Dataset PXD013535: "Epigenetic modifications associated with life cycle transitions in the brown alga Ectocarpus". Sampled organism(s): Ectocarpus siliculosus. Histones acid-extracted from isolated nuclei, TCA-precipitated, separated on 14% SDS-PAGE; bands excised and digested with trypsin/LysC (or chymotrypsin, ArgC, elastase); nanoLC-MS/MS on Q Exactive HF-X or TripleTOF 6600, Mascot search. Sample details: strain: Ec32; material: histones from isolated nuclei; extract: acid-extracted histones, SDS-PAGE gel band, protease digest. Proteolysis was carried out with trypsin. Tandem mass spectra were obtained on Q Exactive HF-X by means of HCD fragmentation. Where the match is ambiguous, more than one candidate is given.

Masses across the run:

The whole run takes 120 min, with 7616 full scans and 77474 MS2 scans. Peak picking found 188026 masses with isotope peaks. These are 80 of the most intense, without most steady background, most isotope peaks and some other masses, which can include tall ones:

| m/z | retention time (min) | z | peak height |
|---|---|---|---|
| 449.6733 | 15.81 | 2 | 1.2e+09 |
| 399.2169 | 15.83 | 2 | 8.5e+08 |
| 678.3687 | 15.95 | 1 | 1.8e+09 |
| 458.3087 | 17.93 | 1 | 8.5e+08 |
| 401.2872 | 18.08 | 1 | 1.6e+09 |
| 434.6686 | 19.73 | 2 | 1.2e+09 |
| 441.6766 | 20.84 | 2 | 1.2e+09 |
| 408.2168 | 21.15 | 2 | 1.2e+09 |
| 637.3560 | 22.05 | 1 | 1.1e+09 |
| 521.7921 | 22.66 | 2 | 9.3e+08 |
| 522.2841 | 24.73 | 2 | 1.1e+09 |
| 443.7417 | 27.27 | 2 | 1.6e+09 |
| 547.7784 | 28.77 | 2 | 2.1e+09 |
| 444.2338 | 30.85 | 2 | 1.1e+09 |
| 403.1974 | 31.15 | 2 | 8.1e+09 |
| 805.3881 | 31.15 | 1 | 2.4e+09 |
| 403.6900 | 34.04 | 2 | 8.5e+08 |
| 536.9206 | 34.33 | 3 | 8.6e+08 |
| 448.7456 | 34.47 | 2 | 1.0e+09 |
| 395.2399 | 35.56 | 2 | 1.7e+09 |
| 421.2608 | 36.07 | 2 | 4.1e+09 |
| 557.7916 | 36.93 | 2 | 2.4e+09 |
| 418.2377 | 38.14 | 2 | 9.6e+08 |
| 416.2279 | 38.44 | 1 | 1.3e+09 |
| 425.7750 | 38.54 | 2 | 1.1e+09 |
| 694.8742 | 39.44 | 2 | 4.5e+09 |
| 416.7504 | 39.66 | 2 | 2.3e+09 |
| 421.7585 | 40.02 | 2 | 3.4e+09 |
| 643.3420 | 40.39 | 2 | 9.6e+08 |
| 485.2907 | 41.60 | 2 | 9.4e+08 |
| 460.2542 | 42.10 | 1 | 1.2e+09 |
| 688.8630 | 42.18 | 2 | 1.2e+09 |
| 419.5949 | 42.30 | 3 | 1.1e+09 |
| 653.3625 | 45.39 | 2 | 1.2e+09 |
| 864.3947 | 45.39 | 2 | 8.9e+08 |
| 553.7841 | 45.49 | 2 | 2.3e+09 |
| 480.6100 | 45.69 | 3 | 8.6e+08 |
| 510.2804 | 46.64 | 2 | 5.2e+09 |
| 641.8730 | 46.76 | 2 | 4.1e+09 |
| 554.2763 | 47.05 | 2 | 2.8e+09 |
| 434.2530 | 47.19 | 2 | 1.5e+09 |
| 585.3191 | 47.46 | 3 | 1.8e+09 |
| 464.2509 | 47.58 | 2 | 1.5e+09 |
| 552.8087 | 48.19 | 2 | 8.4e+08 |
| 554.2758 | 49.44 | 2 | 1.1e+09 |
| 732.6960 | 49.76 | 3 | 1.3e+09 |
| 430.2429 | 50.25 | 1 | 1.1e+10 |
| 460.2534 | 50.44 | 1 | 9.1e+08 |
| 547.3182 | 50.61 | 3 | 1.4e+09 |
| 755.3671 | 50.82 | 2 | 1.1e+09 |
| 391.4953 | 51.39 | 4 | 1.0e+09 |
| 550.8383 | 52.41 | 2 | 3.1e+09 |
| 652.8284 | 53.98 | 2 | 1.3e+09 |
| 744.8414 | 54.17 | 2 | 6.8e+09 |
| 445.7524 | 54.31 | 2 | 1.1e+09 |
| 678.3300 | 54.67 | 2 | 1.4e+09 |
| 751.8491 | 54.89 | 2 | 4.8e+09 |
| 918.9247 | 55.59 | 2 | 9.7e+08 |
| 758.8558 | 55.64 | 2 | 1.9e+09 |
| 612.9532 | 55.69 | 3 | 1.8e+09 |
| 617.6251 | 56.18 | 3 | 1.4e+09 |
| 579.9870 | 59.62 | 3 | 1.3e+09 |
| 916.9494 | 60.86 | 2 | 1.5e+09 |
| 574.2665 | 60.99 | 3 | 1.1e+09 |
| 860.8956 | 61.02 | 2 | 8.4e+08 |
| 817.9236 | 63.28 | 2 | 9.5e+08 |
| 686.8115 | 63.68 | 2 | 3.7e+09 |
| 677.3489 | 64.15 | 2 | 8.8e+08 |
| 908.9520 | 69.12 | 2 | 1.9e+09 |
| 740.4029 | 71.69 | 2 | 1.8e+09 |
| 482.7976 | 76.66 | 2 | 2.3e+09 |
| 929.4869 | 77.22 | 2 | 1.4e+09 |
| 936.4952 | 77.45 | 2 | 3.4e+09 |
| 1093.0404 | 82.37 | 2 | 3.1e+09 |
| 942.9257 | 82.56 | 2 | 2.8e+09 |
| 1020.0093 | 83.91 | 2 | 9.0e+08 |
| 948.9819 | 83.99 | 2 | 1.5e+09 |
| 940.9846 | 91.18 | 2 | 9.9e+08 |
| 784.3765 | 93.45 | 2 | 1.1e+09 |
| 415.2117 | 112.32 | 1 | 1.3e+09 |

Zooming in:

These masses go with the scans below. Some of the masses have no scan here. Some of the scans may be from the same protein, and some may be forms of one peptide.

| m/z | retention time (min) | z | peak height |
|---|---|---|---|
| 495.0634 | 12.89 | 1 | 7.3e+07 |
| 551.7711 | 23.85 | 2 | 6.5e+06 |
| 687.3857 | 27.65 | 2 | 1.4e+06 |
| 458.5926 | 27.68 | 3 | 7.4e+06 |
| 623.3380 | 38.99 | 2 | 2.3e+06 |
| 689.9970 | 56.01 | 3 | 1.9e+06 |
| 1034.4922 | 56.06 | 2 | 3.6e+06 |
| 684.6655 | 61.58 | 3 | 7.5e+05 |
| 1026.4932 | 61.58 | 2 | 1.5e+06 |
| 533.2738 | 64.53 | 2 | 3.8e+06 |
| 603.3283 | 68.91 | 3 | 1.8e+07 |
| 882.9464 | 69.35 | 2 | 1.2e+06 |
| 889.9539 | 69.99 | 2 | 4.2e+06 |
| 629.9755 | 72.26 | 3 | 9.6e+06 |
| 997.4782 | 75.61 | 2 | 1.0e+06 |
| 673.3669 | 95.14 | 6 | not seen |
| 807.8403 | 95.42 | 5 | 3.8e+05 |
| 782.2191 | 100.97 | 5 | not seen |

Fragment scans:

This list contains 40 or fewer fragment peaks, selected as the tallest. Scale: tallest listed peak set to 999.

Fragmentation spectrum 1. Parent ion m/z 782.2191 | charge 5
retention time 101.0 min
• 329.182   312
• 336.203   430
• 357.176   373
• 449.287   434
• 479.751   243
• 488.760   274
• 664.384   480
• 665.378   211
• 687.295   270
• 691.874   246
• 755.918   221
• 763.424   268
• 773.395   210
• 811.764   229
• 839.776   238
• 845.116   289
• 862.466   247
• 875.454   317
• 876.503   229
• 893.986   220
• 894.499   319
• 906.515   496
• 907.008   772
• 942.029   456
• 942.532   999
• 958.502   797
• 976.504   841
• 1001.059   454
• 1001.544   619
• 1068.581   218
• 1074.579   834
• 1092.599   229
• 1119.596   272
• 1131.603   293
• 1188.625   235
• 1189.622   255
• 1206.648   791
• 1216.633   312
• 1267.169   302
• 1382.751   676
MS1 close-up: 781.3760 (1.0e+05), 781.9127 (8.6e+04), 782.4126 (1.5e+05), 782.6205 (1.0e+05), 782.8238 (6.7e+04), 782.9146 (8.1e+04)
Annotated peaks:
862.466	y7
1382.751	y11
691.874	y11(2+)
755.918	y12(2+) +K
893.986	y14(2+) +YL
1001.059	y16(2+) +DV
1074.579	y17(2+) +F
1216.633	y20(2+) +GNL
1267.169	y21(2+) +T
845.116	y21(3+)
336.203	b3 +VHV
449.287	b4 +L
875.454	b8
976.504	b9 +T
488.760	b9(2+)
958.502	b9-H2O
479.751	b9-H2O(2+)
Top candidate: VHVLPVDDTIEGVTGNLFDVYLKPYFLEAYRPVK
Probability: 90%
Protein: Uncharacterized protein (Esi_0010_0010, D8LBW0)

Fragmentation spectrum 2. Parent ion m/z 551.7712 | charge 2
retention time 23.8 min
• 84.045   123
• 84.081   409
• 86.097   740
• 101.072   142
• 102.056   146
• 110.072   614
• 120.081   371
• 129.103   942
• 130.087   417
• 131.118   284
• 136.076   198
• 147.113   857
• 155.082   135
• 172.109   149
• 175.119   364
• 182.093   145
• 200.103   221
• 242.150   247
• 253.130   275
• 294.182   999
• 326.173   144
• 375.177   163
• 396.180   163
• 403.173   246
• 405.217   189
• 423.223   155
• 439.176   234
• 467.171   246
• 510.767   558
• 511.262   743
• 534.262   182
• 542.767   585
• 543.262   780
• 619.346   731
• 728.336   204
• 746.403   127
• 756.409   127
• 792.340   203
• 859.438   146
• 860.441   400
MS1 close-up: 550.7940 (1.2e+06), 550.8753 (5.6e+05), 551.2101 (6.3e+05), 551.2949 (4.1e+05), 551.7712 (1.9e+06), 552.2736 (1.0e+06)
Annotated peaks:
147.113	y1 +K
294.182	y2 +F
423.223	y3 +E
619.346	y5 +PV
756.409	y6 +H
200.103	b2 +QA
129.103	y1-H2O
130.087	y1-NH3
405.217	y3-H2O
182.093	b2-H2O
467.171	b4-NH3
792.340	b7-NH3
396.180	b7-H2O(2+)
101.072	a1
172.109	a2
542.767	precursor-H2O(2+)
543.262	precursor-NH3(2+)
326.173	PVE internal
84.045	imm E-H2O
84.081	imm K-NH3
102.056	imm E
110.072	imm H
120.081	imm F
Top candidate: QAM(+15.99)HPVEFK
Probability: 99%
Protein: Uncharacterized protein (Esi_0010_0010, D8LBW0)

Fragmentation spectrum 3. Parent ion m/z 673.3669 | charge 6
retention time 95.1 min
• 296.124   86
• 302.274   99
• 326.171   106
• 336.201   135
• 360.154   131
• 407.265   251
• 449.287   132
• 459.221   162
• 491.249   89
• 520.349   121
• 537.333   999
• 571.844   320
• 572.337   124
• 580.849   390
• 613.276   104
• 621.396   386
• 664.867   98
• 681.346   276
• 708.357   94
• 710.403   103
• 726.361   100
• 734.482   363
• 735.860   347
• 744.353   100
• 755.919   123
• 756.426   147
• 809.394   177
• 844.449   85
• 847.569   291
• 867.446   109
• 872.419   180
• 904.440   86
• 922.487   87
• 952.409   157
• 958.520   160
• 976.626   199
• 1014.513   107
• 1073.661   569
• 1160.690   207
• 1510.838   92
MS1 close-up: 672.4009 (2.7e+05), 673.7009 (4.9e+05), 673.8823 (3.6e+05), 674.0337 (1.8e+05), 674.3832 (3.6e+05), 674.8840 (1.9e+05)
Compared with scan 1, this peptide measures about 128.10 Da heavier. The peaks in common include scan 1's b3 and b4. Moved by the same mass, divided by the ion's charge: scan 1's y11 to 1510.838 (y12 here), y11(2+) to 755.919 (y12(2+) here).
Annotated peaks:
1510.838	y12
755.919	y12(2+)
710.403	y17(3+)
336.201	b3 +VHV
449.287	b4 +L
756.426	y12(2+) 13C
Top candidate: VHVLPVDDTIEGVTGNLFDVYLKPYFLEAYRPVKK
Probability: 60%
Protein: Uncharacterized protein (Esi_0010_0010, D8LBW0), if the peptide is right
Probable co-eluting peptide: ADSPELLTIFKL (2+, m/z 673.88): y3 407.265, y4 520.349, y5 621.396, b7 726.361, y6 734.482, y7 847.569, y9 1073.661, y10 1160.690

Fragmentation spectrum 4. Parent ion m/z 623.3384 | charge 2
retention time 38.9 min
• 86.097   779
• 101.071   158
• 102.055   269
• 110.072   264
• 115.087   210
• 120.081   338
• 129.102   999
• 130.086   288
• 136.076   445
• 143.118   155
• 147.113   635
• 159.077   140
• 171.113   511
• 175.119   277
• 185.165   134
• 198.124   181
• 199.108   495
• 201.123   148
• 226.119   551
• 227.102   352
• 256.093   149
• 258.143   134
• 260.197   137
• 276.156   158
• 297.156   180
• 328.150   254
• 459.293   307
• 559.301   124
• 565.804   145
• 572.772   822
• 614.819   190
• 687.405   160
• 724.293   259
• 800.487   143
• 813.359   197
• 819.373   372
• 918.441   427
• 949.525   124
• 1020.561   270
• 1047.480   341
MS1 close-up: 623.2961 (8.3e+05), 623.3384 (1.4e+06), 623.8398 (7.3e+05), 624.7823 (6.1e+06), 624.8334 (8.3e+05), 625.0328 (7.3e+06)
Annotated peaks:
147.113	y1 +K
459.293	y4 +PSK
687.405	y6 +LD
800.487	y7 +I
129.102	y1-H2O
130.086	y1-NH3
256.093	b3-H2O
614.819	precursor-NH3(2+)
86.097	imm L/I
Top candidate: DSATAILDPSKK
Probability: 85%
Could also be: PQAADTTSTILK, 5%
Protein: Uncharacterized protein (Esi_0010_0010, D8LBW0)
Probable co-eluting peptide: TPEVDDEALEK (2+, m/z 623.30): b2 199.108, y2 276.156, b3 328.150, y7 819.373, y8 918.441, y9 1047.480

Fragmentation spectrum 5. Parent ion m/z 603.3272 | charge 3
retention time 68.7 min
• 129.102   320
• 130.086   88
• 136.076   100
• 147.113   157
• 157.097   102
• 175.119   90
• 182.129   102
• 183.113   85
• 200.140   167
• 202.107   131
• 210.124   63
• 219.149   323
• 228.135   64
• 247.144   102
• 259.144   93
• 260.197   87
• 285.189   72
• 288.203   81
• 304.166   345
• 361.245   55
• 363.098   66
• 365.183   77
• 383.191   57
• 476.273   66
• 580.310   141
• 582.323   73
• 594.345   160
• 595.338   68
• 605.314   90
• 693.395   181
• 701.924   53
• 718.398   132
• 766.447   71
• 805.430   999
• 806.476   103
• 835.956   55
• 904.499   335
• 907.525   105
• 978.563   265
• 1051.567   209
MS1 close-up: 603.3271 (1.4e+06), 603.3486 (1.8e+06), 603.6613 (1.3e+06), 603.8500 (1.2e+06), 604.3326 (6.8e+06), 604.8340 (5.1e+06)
Annotated peaks:
147.113	y1 +K
260.197	y2 +I
701.924	y12(2+)
766.447	y13(2+) +E
129.102	y1-H2O
130.086	y1-NH3
Top candidate: M(+15.99)EELQLFRGDTVLIK
Probability: 90%
Protein: Uncharacterized protein (Esi_0010_0010, D8LBW0)

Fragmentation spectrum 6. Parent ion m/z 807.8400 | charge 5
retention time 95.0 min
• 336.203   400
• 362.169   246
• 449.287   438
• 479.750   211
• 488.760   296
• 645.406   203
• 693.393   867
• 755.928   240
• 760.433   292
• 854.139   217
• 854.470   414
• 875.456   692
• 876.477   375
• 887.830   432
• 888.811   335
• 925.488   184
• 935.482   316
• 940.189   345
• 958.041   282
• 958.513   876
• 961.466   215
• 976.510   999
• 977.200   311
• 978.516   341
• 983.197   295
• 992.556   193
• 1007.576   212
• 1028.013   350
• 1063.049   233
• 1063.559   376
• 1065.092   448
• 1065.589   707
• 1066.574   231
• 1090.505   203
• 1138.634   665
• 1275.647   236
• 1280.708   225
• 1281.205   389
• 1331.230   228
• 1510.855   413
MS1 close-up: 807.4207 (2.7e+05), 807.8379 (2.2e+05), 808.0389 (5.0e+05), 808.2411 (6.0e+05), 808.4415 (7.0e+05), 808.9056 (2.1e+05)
Against scan 1, the neutral mass is about 128.10 Da heavier. Recurring here: scan 1's b3, b4, b8, b9 and b9(2+). Moved by the same mass, divided by the ion's charge: that scan's y11 to 1510.855 (y12 here), y11(2+) to 755.928 (y12(2+) here), y14(2+) to 958.041 (y15(2+) here), y16(2+) to 1065.092 (y17(2+) here), y17(2+) to 1138.634 (y18(2+) here).
Annotated peaks:
1510.855	y12
755.928	y12(2+)
958.041	y15(2+) +YLK
1007.576	y16(2+) +V
1065.092	y17(2+) +D
1138.634	y18(2+) +F
1280.708	y21(2+) +GNL
854.139	y21(3+)
1331.230	y22(2+) +T
887.830	y22(3+)
336.203	b3 +VHV
449.287	b4 +L
645.406	b6 +PV
760.433	b7 +D
875.456	b8 +D
976.510	b9 +T
488.760	b9(2+)
1275.647	b12 +IEG
958.513	b9-H2O
479.750	b9-H2O(2+)
362.169	FDV internal
854.470	y21(3+) 13C
1065.589	y17(2+) 13C
1281.205	y21(2+) 13C
Top candidate: VHVLPVDDTIEGVTGNLFDVYLKPYFLEAYRPVKK
Probability: 90%
Protein: Uncharacterized protein (Esi_0010_0010, D8LBW0)

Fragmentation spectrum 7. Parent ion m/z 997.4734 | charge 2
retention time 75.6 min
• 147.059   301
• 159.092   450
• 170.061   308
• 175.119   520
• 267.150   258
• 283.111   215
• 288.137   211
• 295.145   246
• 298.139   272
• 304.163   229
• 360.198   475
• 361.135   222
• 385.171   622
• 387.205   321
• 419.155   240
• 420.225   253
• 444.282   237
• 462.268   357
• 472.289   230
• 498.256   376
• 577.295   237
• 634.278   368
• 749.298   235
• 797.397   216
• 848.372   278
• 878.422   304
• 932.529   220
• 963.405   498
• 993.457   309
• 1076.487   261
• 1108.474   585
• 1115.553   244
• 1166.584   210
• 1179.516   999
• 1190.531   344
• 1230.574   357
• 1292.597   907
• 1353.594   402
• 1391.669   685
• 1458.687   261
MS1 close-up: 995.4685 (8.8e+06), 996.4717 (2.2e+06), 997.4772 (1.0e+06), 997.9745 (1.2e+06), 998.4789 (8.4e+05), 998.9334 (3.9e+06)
Annotated peaks:
175.119	y1 +R
462.268	y4 +SSI
577.295	y5 +D
878.422	y8 +SVD
993.457	y9 +D
1108.474	y10 +D
1179.516	y11 +A
1292.597	y12 +L
1391.669	y13 +V
298.139	b3-H2O
387.205	VC(+71.04)I internal
Top candidate: DTVC(+71.04)IVLADDSVDDSSIR
Probability: 60%
Protein: Uncharacterized protein (Esi_0010_0010, D8LBW0), if the peptide is right

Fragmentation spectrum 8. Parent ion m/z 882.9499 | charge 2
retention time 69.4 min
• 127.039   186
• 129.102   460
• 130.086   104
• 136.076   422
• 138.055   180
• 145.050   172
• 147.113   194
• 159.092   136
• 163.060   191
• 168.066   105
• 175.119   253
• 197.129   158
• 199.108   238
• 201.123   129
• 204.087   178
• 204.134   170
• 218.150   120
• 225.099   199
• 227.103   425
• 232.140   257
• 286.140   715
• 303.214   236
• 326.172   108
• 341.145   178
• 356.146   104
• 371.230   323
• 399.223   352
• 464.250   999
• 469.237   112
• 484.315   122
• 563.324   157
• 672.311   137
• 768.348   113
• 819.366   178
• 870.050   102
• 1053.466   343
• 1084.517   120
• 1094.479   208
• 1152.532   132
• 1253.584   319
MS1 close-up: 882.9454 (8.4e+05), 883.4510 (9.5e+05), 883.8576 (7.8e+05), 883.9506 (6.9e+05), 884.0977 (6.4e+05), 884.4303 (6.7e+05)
Annotated peaks:
147.113	y1 +K
204.134	y2 +G
464.250	y4 +PY
563.324	y5 +V
1053.466	y10
1152.532	y11 +V
1253.584	y12 +T
286.140	b3 +LGD
399.223	b4 +L
129.102	y1-H2O
130.086	y1-NH3
371.230	a4
197.129	VP internal
201.123	TV internal
136.076	imm Y
Top candidate: LGDLITVSAC(+57.02)GDVPYGK
Probability: 99%
Protein: Uncharacterized protein (Esi_0010_0010, D8LBW0)

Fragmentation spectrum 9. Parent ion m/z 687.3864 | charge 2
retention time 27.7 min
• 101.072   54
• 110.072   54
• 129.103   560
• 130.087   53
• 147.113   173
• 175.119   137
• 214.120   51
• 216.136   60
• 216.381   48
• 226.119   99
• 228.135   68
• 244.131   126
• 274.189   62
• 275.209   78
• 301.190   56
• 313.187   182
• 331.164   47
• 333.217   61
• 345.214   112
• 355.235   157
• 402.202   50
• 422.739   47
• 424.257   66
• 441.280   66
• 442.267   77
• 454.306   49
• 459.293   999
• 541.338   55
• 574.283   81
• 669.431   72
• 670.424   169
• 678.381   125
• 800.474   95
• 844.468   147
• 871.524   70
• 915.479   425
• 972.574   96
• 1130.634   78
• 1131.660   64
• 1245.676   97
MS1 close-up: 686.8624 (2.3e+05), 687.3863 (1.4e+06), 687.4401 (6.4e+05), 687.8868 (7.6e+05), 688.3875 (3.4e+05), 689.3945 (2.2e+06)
Compared with scan 4, this peptide measures about 128.10 Da heavier. The peaks in common include that scan's y1, y4 and y7.
Annotated peaks:
147.113	y1 +K
275.209	y2 +K
459.293	y4 +PS
800.474	y7 +ILD
871.524	y8 +A
972.574	y9 +T
1130.634	y11 +SA
1245.676	y12 +D
244.131	b2 +KD
331.164	b3 +S
402.202	b4 +A
574.283	b6 +TA
915.479	b9 +ILD
129.103	y1-H2O
130.087	y1-NH3
345.214	y3-NH3
441.280	y4-H2O
442.267	y4-NH3
226.119	b2-H2O
216.136	a2
678.381	precursor-H2O(2+)
313.187	PSK internal
Top candidate: KDSATAILDPSKK
Probability: 99%
Protein: Uncharacterized protein (Esi_0010_0010, D8LBW0)

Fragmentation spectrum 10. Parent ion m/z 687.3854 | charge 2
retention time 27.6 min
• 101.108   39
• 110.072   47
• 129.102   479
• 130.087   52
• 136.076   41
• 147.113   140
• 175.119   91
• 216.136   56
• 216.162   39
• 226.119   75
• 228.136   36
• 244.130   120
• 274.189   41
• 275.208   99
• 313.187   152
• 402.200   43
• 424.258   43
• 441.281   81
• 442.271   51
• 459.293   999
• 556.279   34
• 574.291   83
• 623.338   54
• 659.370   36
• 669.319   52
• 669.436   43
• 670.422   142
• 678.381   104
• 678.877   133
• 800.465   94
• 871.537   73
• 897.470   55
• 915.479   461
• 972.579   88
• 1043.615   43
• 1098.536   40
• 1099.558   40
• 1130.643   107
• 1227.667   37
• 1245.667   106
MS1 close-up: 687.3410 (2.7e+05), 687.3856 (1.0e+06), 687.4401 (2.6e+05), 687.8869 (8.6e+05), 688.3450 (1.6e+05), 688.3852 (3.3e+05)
The same precursor as scan 9 and at about the same time. The peaks in common include that scan's b9, y1, y2, y4, y8, y9, y11 and y12.
Annotated peaks:
147.113	y1 +K
275.208	y2 +K
459.293	y4 +PS
871.537	y8
972.579	y9 +T
1043.615	y10 +A
1130.643	y11 +S
1245.667	y12 +D
623.338	y12(2+)
244.130	b2 +KD
402.200	b4 +SA
574.291	b6 +TA
800.465	b8 +IL
915.479	b9 +D
1099.558	b11 +PS
1227.667	b12 +K
129.102	y1-H2O
130.087	y1-NH3
441.281	y4-H2O
442.271	y4-NH3
226.119	b2-H2O
556.279	b6-H2O
897.470	b9-H2O
101.108	a1
216.136	a2
678.381	precursor-H2O(2+)
678.877	precursor-NH3(2+)
313.187	PSK internal
Top candidate: KDSATAILDPSKK
Probability: 99%
Protein: Uncharacterized protein (Esi_0010_0010, D8LBW0)

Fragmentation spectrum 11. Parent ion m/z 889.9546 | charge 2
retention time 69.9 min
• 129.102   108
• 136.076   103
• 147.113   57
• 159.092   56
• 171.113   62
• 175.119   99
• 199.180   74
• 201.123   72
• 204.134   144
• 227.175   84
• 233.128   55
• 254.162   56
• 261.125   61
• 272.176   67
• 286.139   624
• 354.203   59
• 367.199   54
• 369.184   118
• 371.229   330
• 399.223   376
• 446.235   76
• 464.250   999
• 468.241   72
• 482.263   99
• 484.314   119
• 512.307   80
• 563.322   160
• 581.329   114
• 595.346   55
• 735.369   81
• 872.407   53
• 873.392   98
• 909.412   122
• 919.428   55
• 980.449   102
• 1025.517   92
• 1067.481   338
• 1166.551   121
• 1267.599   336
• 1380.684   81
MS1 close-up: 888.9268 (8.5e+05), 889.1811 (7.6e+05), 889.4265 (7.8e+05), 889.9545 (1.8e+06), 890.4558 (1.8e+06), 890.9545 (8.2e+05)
Compared with scan 8, this peptide measures about 14.01 Da heavier. The peaks in common include scan 8's b3, b4, y1, y2, y4 and y5. Moved by the same mass: scan 8's y10 to 1067.481, y11 to 1166.551, y12 to 1267.599.
Annotated peaks:
147.113	y1 +K
204.134	y2 +G
367.199	y3 +Y
464.250	y4 +P
563.322	y5 +V
735.369	y7 +GD
909.412	y8 +C(+71.04)
980.449	y9 +A
1067.481	y10 +S
1166.551	y11 +V
1267.599	y12 +T
1380.684	y13 +I
171.113	b2 +LG
286.139	b3 +D
399.223	b4 +L
512.307	b5 +I
129.102	y1-H2O
595.346	b6-H2O
371.229	a4
484.314	a5
199.180	LI-CO internal
201.123	TV internal
227.175	LI internal
233.128	PY-CO internal
261.125	PY internal
136.076	imm Y
Top candidate: LGDLITVSAC(+71.04)GDVPYGK
Probability: 90%
Protein: Uncharacterized protein (Esi_0010_0010, D8LBW0)

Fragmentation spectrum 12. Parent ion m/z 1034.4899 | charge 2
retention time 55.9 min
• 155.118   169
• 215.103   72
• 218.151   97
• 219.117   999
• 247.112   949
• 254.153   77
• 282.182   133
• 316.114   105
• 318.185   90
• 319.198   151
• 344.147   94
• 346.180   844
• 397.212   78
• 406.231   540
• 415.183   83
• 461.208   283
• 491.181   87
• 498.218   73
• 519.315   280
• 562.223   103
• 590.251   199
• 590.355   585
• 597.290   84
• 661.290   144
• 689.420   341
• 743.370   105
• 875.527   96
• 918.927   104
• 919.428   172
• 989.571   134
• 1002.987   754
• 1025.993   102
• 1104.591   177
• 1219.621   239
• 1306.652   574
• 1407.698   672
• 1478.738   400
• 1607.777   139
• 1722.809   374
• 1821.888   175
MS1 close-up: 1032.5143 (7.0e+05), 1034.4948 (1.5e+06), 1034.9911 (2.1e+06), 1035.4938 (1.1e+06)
Annotated peaks:
218.151	y2 +AK
319.198	y3 +T
406.231	y4 +S
519.315	y5 +L
590.355	y6 +A
689.420	y7 +V
875.527	y9 +SV
989.571	y10 +N
1104.591	y11 +D
1219.621	y12 +D
1306.652	y13 +S
1407.698	y14 +T
1478.738	y15 +A
1607.777	y16 +E
1722.809	y17 +D
1821.888	y18 +V
247.112	b2 +M(+15.99)V
346.180	b3 +V
461.208	b4 +D
590.251	b5 +E
661.290	b6 +A
282.182	b3-CH4SO
397.212	b4-CH4SO
597.290	b6-CH4SO
219.117	a2
318.185	a3
215.103	VD internal
316.114	DEA internal
344.147	VDE internal
415.183	VDEA internal
Top candidate: M(+15.99)VVDEATSDDNSVVALSTAK
Probability: 99%
Protein: Uncharacterized protein (Esi_0010_0010, D8LBW0)

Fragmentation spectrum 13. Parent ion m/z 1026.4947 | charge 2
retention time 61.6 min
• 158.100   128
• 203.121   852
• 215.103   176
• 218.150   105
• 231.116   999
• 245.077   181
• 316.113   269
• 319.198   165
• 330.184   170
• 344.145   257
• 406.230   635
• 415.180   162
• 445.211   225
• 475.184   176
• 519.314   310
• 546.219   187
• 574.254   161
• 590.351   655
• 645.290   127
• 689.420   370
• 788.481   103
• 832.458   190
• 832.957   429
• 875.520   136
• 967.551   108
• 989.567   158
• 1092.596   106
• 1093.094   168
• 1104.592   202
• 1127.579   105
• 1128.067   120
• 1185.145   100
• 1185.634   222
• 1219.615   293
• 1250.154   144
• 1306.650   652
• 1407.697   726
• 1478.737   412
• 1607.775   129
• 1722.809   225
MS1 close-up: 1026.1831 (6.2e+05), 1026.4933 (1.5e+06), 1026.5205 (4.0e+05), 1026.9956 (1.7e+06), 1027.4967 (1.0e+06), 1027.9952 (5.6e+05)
Against scan 12, this peptide measures about 15.99 Da lighter. The peaks in common include scan 12's y10, y11, y12, y13, y14, y15, y16 and y17. Moved by the same mass: scan 12's b2 to 231.116, b3 to 330.184, b4 to 445.211, b5 to 574.254, b6 to 645.290.
Annotated peaks:
218.150	y2 +AK
319.198	y3 +T
406.230	y4 +S
519.314	y5 +L
590.351	y6 +A
689.420	y7 +V
788.481	y8 +V
875.520	y9 +S
989.567	y10 +N
1104.592	y11 +D
1219.615	y12 +D
1306.650	y13 +S
1407.697	y14 +T
1478.737	y15 +A
1607.775	y16 +E
1722.809	y17 +D
231.116	b2 +MV
330.184	b3 +V
445.211	b4 +D
574.254	b5 +E
645.290	b6 +A
203.121	a2
215.103	VD internal
245.077	DE internal
316.113	DEA internal
344.145	VDE internal
415.180	VDEA internal
Top candidate: MVVDEATSDDNSVVALSTAK
Probability: 99%
Protein: Uncharacterized protein (Esi_0010_0010, D8LBW0)

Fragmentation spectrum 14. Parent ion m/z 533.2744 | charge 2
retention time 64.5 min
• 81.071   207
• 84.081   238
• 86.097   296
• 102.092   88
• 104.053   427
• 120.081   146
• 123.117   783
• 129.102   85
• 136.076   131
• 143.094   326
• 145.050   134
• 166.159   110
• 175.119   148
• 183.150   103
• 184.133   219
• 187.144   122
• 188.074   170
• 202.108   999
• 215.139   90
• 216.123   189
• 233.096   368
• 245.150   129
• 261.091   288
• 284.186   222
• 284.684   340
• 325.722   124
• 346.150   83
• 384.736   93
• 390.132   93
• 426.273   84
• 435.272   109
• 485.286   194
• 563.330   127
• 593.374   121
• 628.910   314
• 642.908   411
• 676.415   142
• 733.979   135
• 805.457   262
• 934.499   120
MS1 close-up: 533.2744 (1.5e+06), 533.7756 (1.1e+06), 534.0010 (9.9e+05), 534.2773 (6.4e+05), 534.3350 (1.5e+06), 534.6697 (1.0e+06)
Annotated peaks:
175.119	y1 +R
435.272	y3 +LF
563.330	y4 +Q
676.415	y5 +L
805.457	y6 +E
934.499	y7 +E
261.091	b2 +ME
390.132	b3 +E
233.096	a2
86.097	imm L/I
104.053	imm M
120.081	imm F
Top candidate: MEELQLFR
Probability: 99%
Protein: Uncharacterized protein (Esi_0010_0010, D8LBW0)

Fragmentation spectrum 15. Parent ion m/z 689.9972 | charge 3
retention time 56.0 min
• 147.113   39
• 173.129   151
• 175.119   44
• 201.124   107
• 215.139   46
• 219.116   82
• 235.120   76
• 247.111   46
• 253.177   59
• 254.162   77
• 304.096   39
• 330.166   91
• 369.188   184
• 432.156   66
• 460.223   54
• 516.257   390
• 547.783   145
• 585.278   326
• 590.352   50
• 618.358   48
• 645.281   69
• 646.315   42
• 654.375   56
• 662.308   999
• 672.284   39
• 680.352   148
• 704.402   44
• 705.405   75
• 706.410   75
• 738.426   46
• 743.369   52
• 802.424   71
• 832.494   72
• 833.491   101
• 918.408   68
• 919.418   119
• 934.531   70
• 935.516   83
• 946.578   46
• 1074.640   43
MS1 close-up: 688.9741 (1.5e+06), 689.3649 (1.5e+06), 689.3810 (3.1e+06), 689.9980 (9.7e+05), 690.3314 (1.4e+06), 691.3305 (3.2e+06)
Annotated peaks:
147.113	y1 +K
590.352	y6
247.111	b2 +M(+15.99)V
201.124	y2-NH3
219.116	a2
Top candidate: M(+15.99)VVDEATSDDNSVVALSTAK
Probability: 60%
Protein: Uncharacterized protein (Esi_0010_0010, D8LBW0), if the peptide is right

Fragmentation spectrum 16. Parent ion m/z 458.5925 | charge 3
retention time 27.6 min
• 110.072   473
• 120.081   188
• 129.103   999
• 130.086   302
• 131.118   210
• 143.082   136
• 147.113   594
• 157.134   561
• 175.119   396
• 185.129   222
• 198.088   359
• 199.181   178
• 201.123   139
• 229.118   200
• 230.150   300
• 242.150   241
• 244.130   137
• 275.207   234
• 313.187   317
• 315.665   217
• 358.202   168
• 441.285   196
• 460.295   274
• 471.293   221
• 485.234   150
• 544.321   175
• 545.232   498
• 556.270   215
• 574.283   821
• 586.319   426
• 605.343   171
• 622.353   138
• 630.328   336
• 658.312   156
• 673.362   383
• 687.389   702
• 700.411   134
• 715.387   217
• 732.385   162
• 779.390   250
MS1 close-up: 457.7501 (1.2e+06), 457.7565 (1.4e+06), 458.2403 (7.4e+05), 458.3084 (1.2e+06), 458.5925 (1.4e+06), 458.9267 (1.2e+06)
Same neutral mass as scan 10, in a different charge state and at about the same time. Recurring here: scan 10's b2, b6, y1 and y2.
Annotated peaks:
147.113	y1 +K
275.207	y2 +K
230.150	y4(2+) +PS
244.130	b2 +KD
574.283	b6
129.103	y1-H2O
130.086	y1-NH3
441.285	y4-H2O
485.234	b5-H2O
556.270	b6-H2O
687.389	precursor(2+)
313.187	PSK internal
Top candidate: KDSATAILDPSKK
Probability: 90%
Protein: Uncharacterized protein (Esi_0010_0010, D8LBW0)

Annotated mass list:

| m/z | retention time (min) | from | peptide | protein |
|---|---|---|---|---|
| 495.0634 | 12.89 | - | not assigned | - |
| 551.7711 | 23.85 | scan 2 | QAM(+15.99)HPVEFK | Uncharacterized protein (D8LBW0) |
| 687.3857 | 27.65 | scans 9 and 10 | KDSATAILDPSKK | Uncharacterized protein (D8LBW0) |
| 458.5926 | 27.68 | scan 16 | KDSATAILDPSKK | Uncharacterized protein (D8LBW0) |
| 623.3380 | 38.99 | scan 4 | DSATAILDPSKK | Uncharacterized protein (D8LBW0) |
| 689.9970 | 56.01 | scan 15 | M(+15.99)VVDEATSDDNSVVALSTAK (uncertain) | Uncharacterized protein (D8LBW0), if the peptide is right |
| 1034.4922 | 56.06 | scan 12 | M(+15.99)VVDEATSDDNSVVALSTAK | Uncharacterized protein (D8LBW0) |
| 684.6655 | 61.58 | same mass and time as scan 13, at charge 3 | MVVDEATSDDNSVVALSTAK | Uncharacterized protein (D8LBW0) |
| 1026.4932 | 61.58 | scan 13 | MVVDEATSDDNSVVALSTAK | Uncharacterized protein (D8LBW0) |
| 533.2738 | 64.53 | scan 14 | MEELQLFR | Uncharacterized protein (D8LBW0) |
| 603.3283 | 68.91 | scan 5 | M(+15.99)EELQLFRGDTVLIK | Uncharacterized protein (D8LBW0) |
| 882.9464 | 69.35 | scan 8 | LGDLITVSAC(+57.02)GDVPYGK | Uncharacterized protein (D8LBW0) |
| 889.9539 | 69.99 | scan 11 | LGDLITVSAC(+71.04)GDVPYGK | Uncharacterized protein (D8LBW0) |
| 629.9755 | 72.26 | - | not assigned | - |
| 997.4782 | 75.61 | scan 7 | DTVC(+71.04)IVLADDSVDDSSIR (uncertain) | Uncharacterized protein (D8LBW0), if the peptide is right |
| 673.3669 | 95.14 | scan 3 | VHVLPVDDTIEGVTGNLFDVYLKPYFLEAYRPVKK (uncertain) | Uncharacterized protein (D8LBW0), if the peptide is right |
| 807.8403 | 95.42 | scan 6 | VHVLPVDDTIEGVTGNLFDVYLKPYFLEAYRPVKK | Uncharacterized protein (D8LBW0) |
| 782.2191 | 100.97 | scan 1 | VHVLPVDDTIEGVTGNLFDVYLKPYFLEAYRPVK | Uncharacterized protein (D8LBW0) |

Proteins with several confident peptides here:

- Scans 1, 2, 4, 5, 6, 8, 9, 10, 11, 12, 13, 14 and 16: 9 peptides of Uncharacterized protein (Esi_0010_0010, D8LBW0). These scans cover residues 8-20, 26-60, 96-112, 114-148 and 156-164 of its 831 residues. Scans 3, 7 and 15 may belong here too.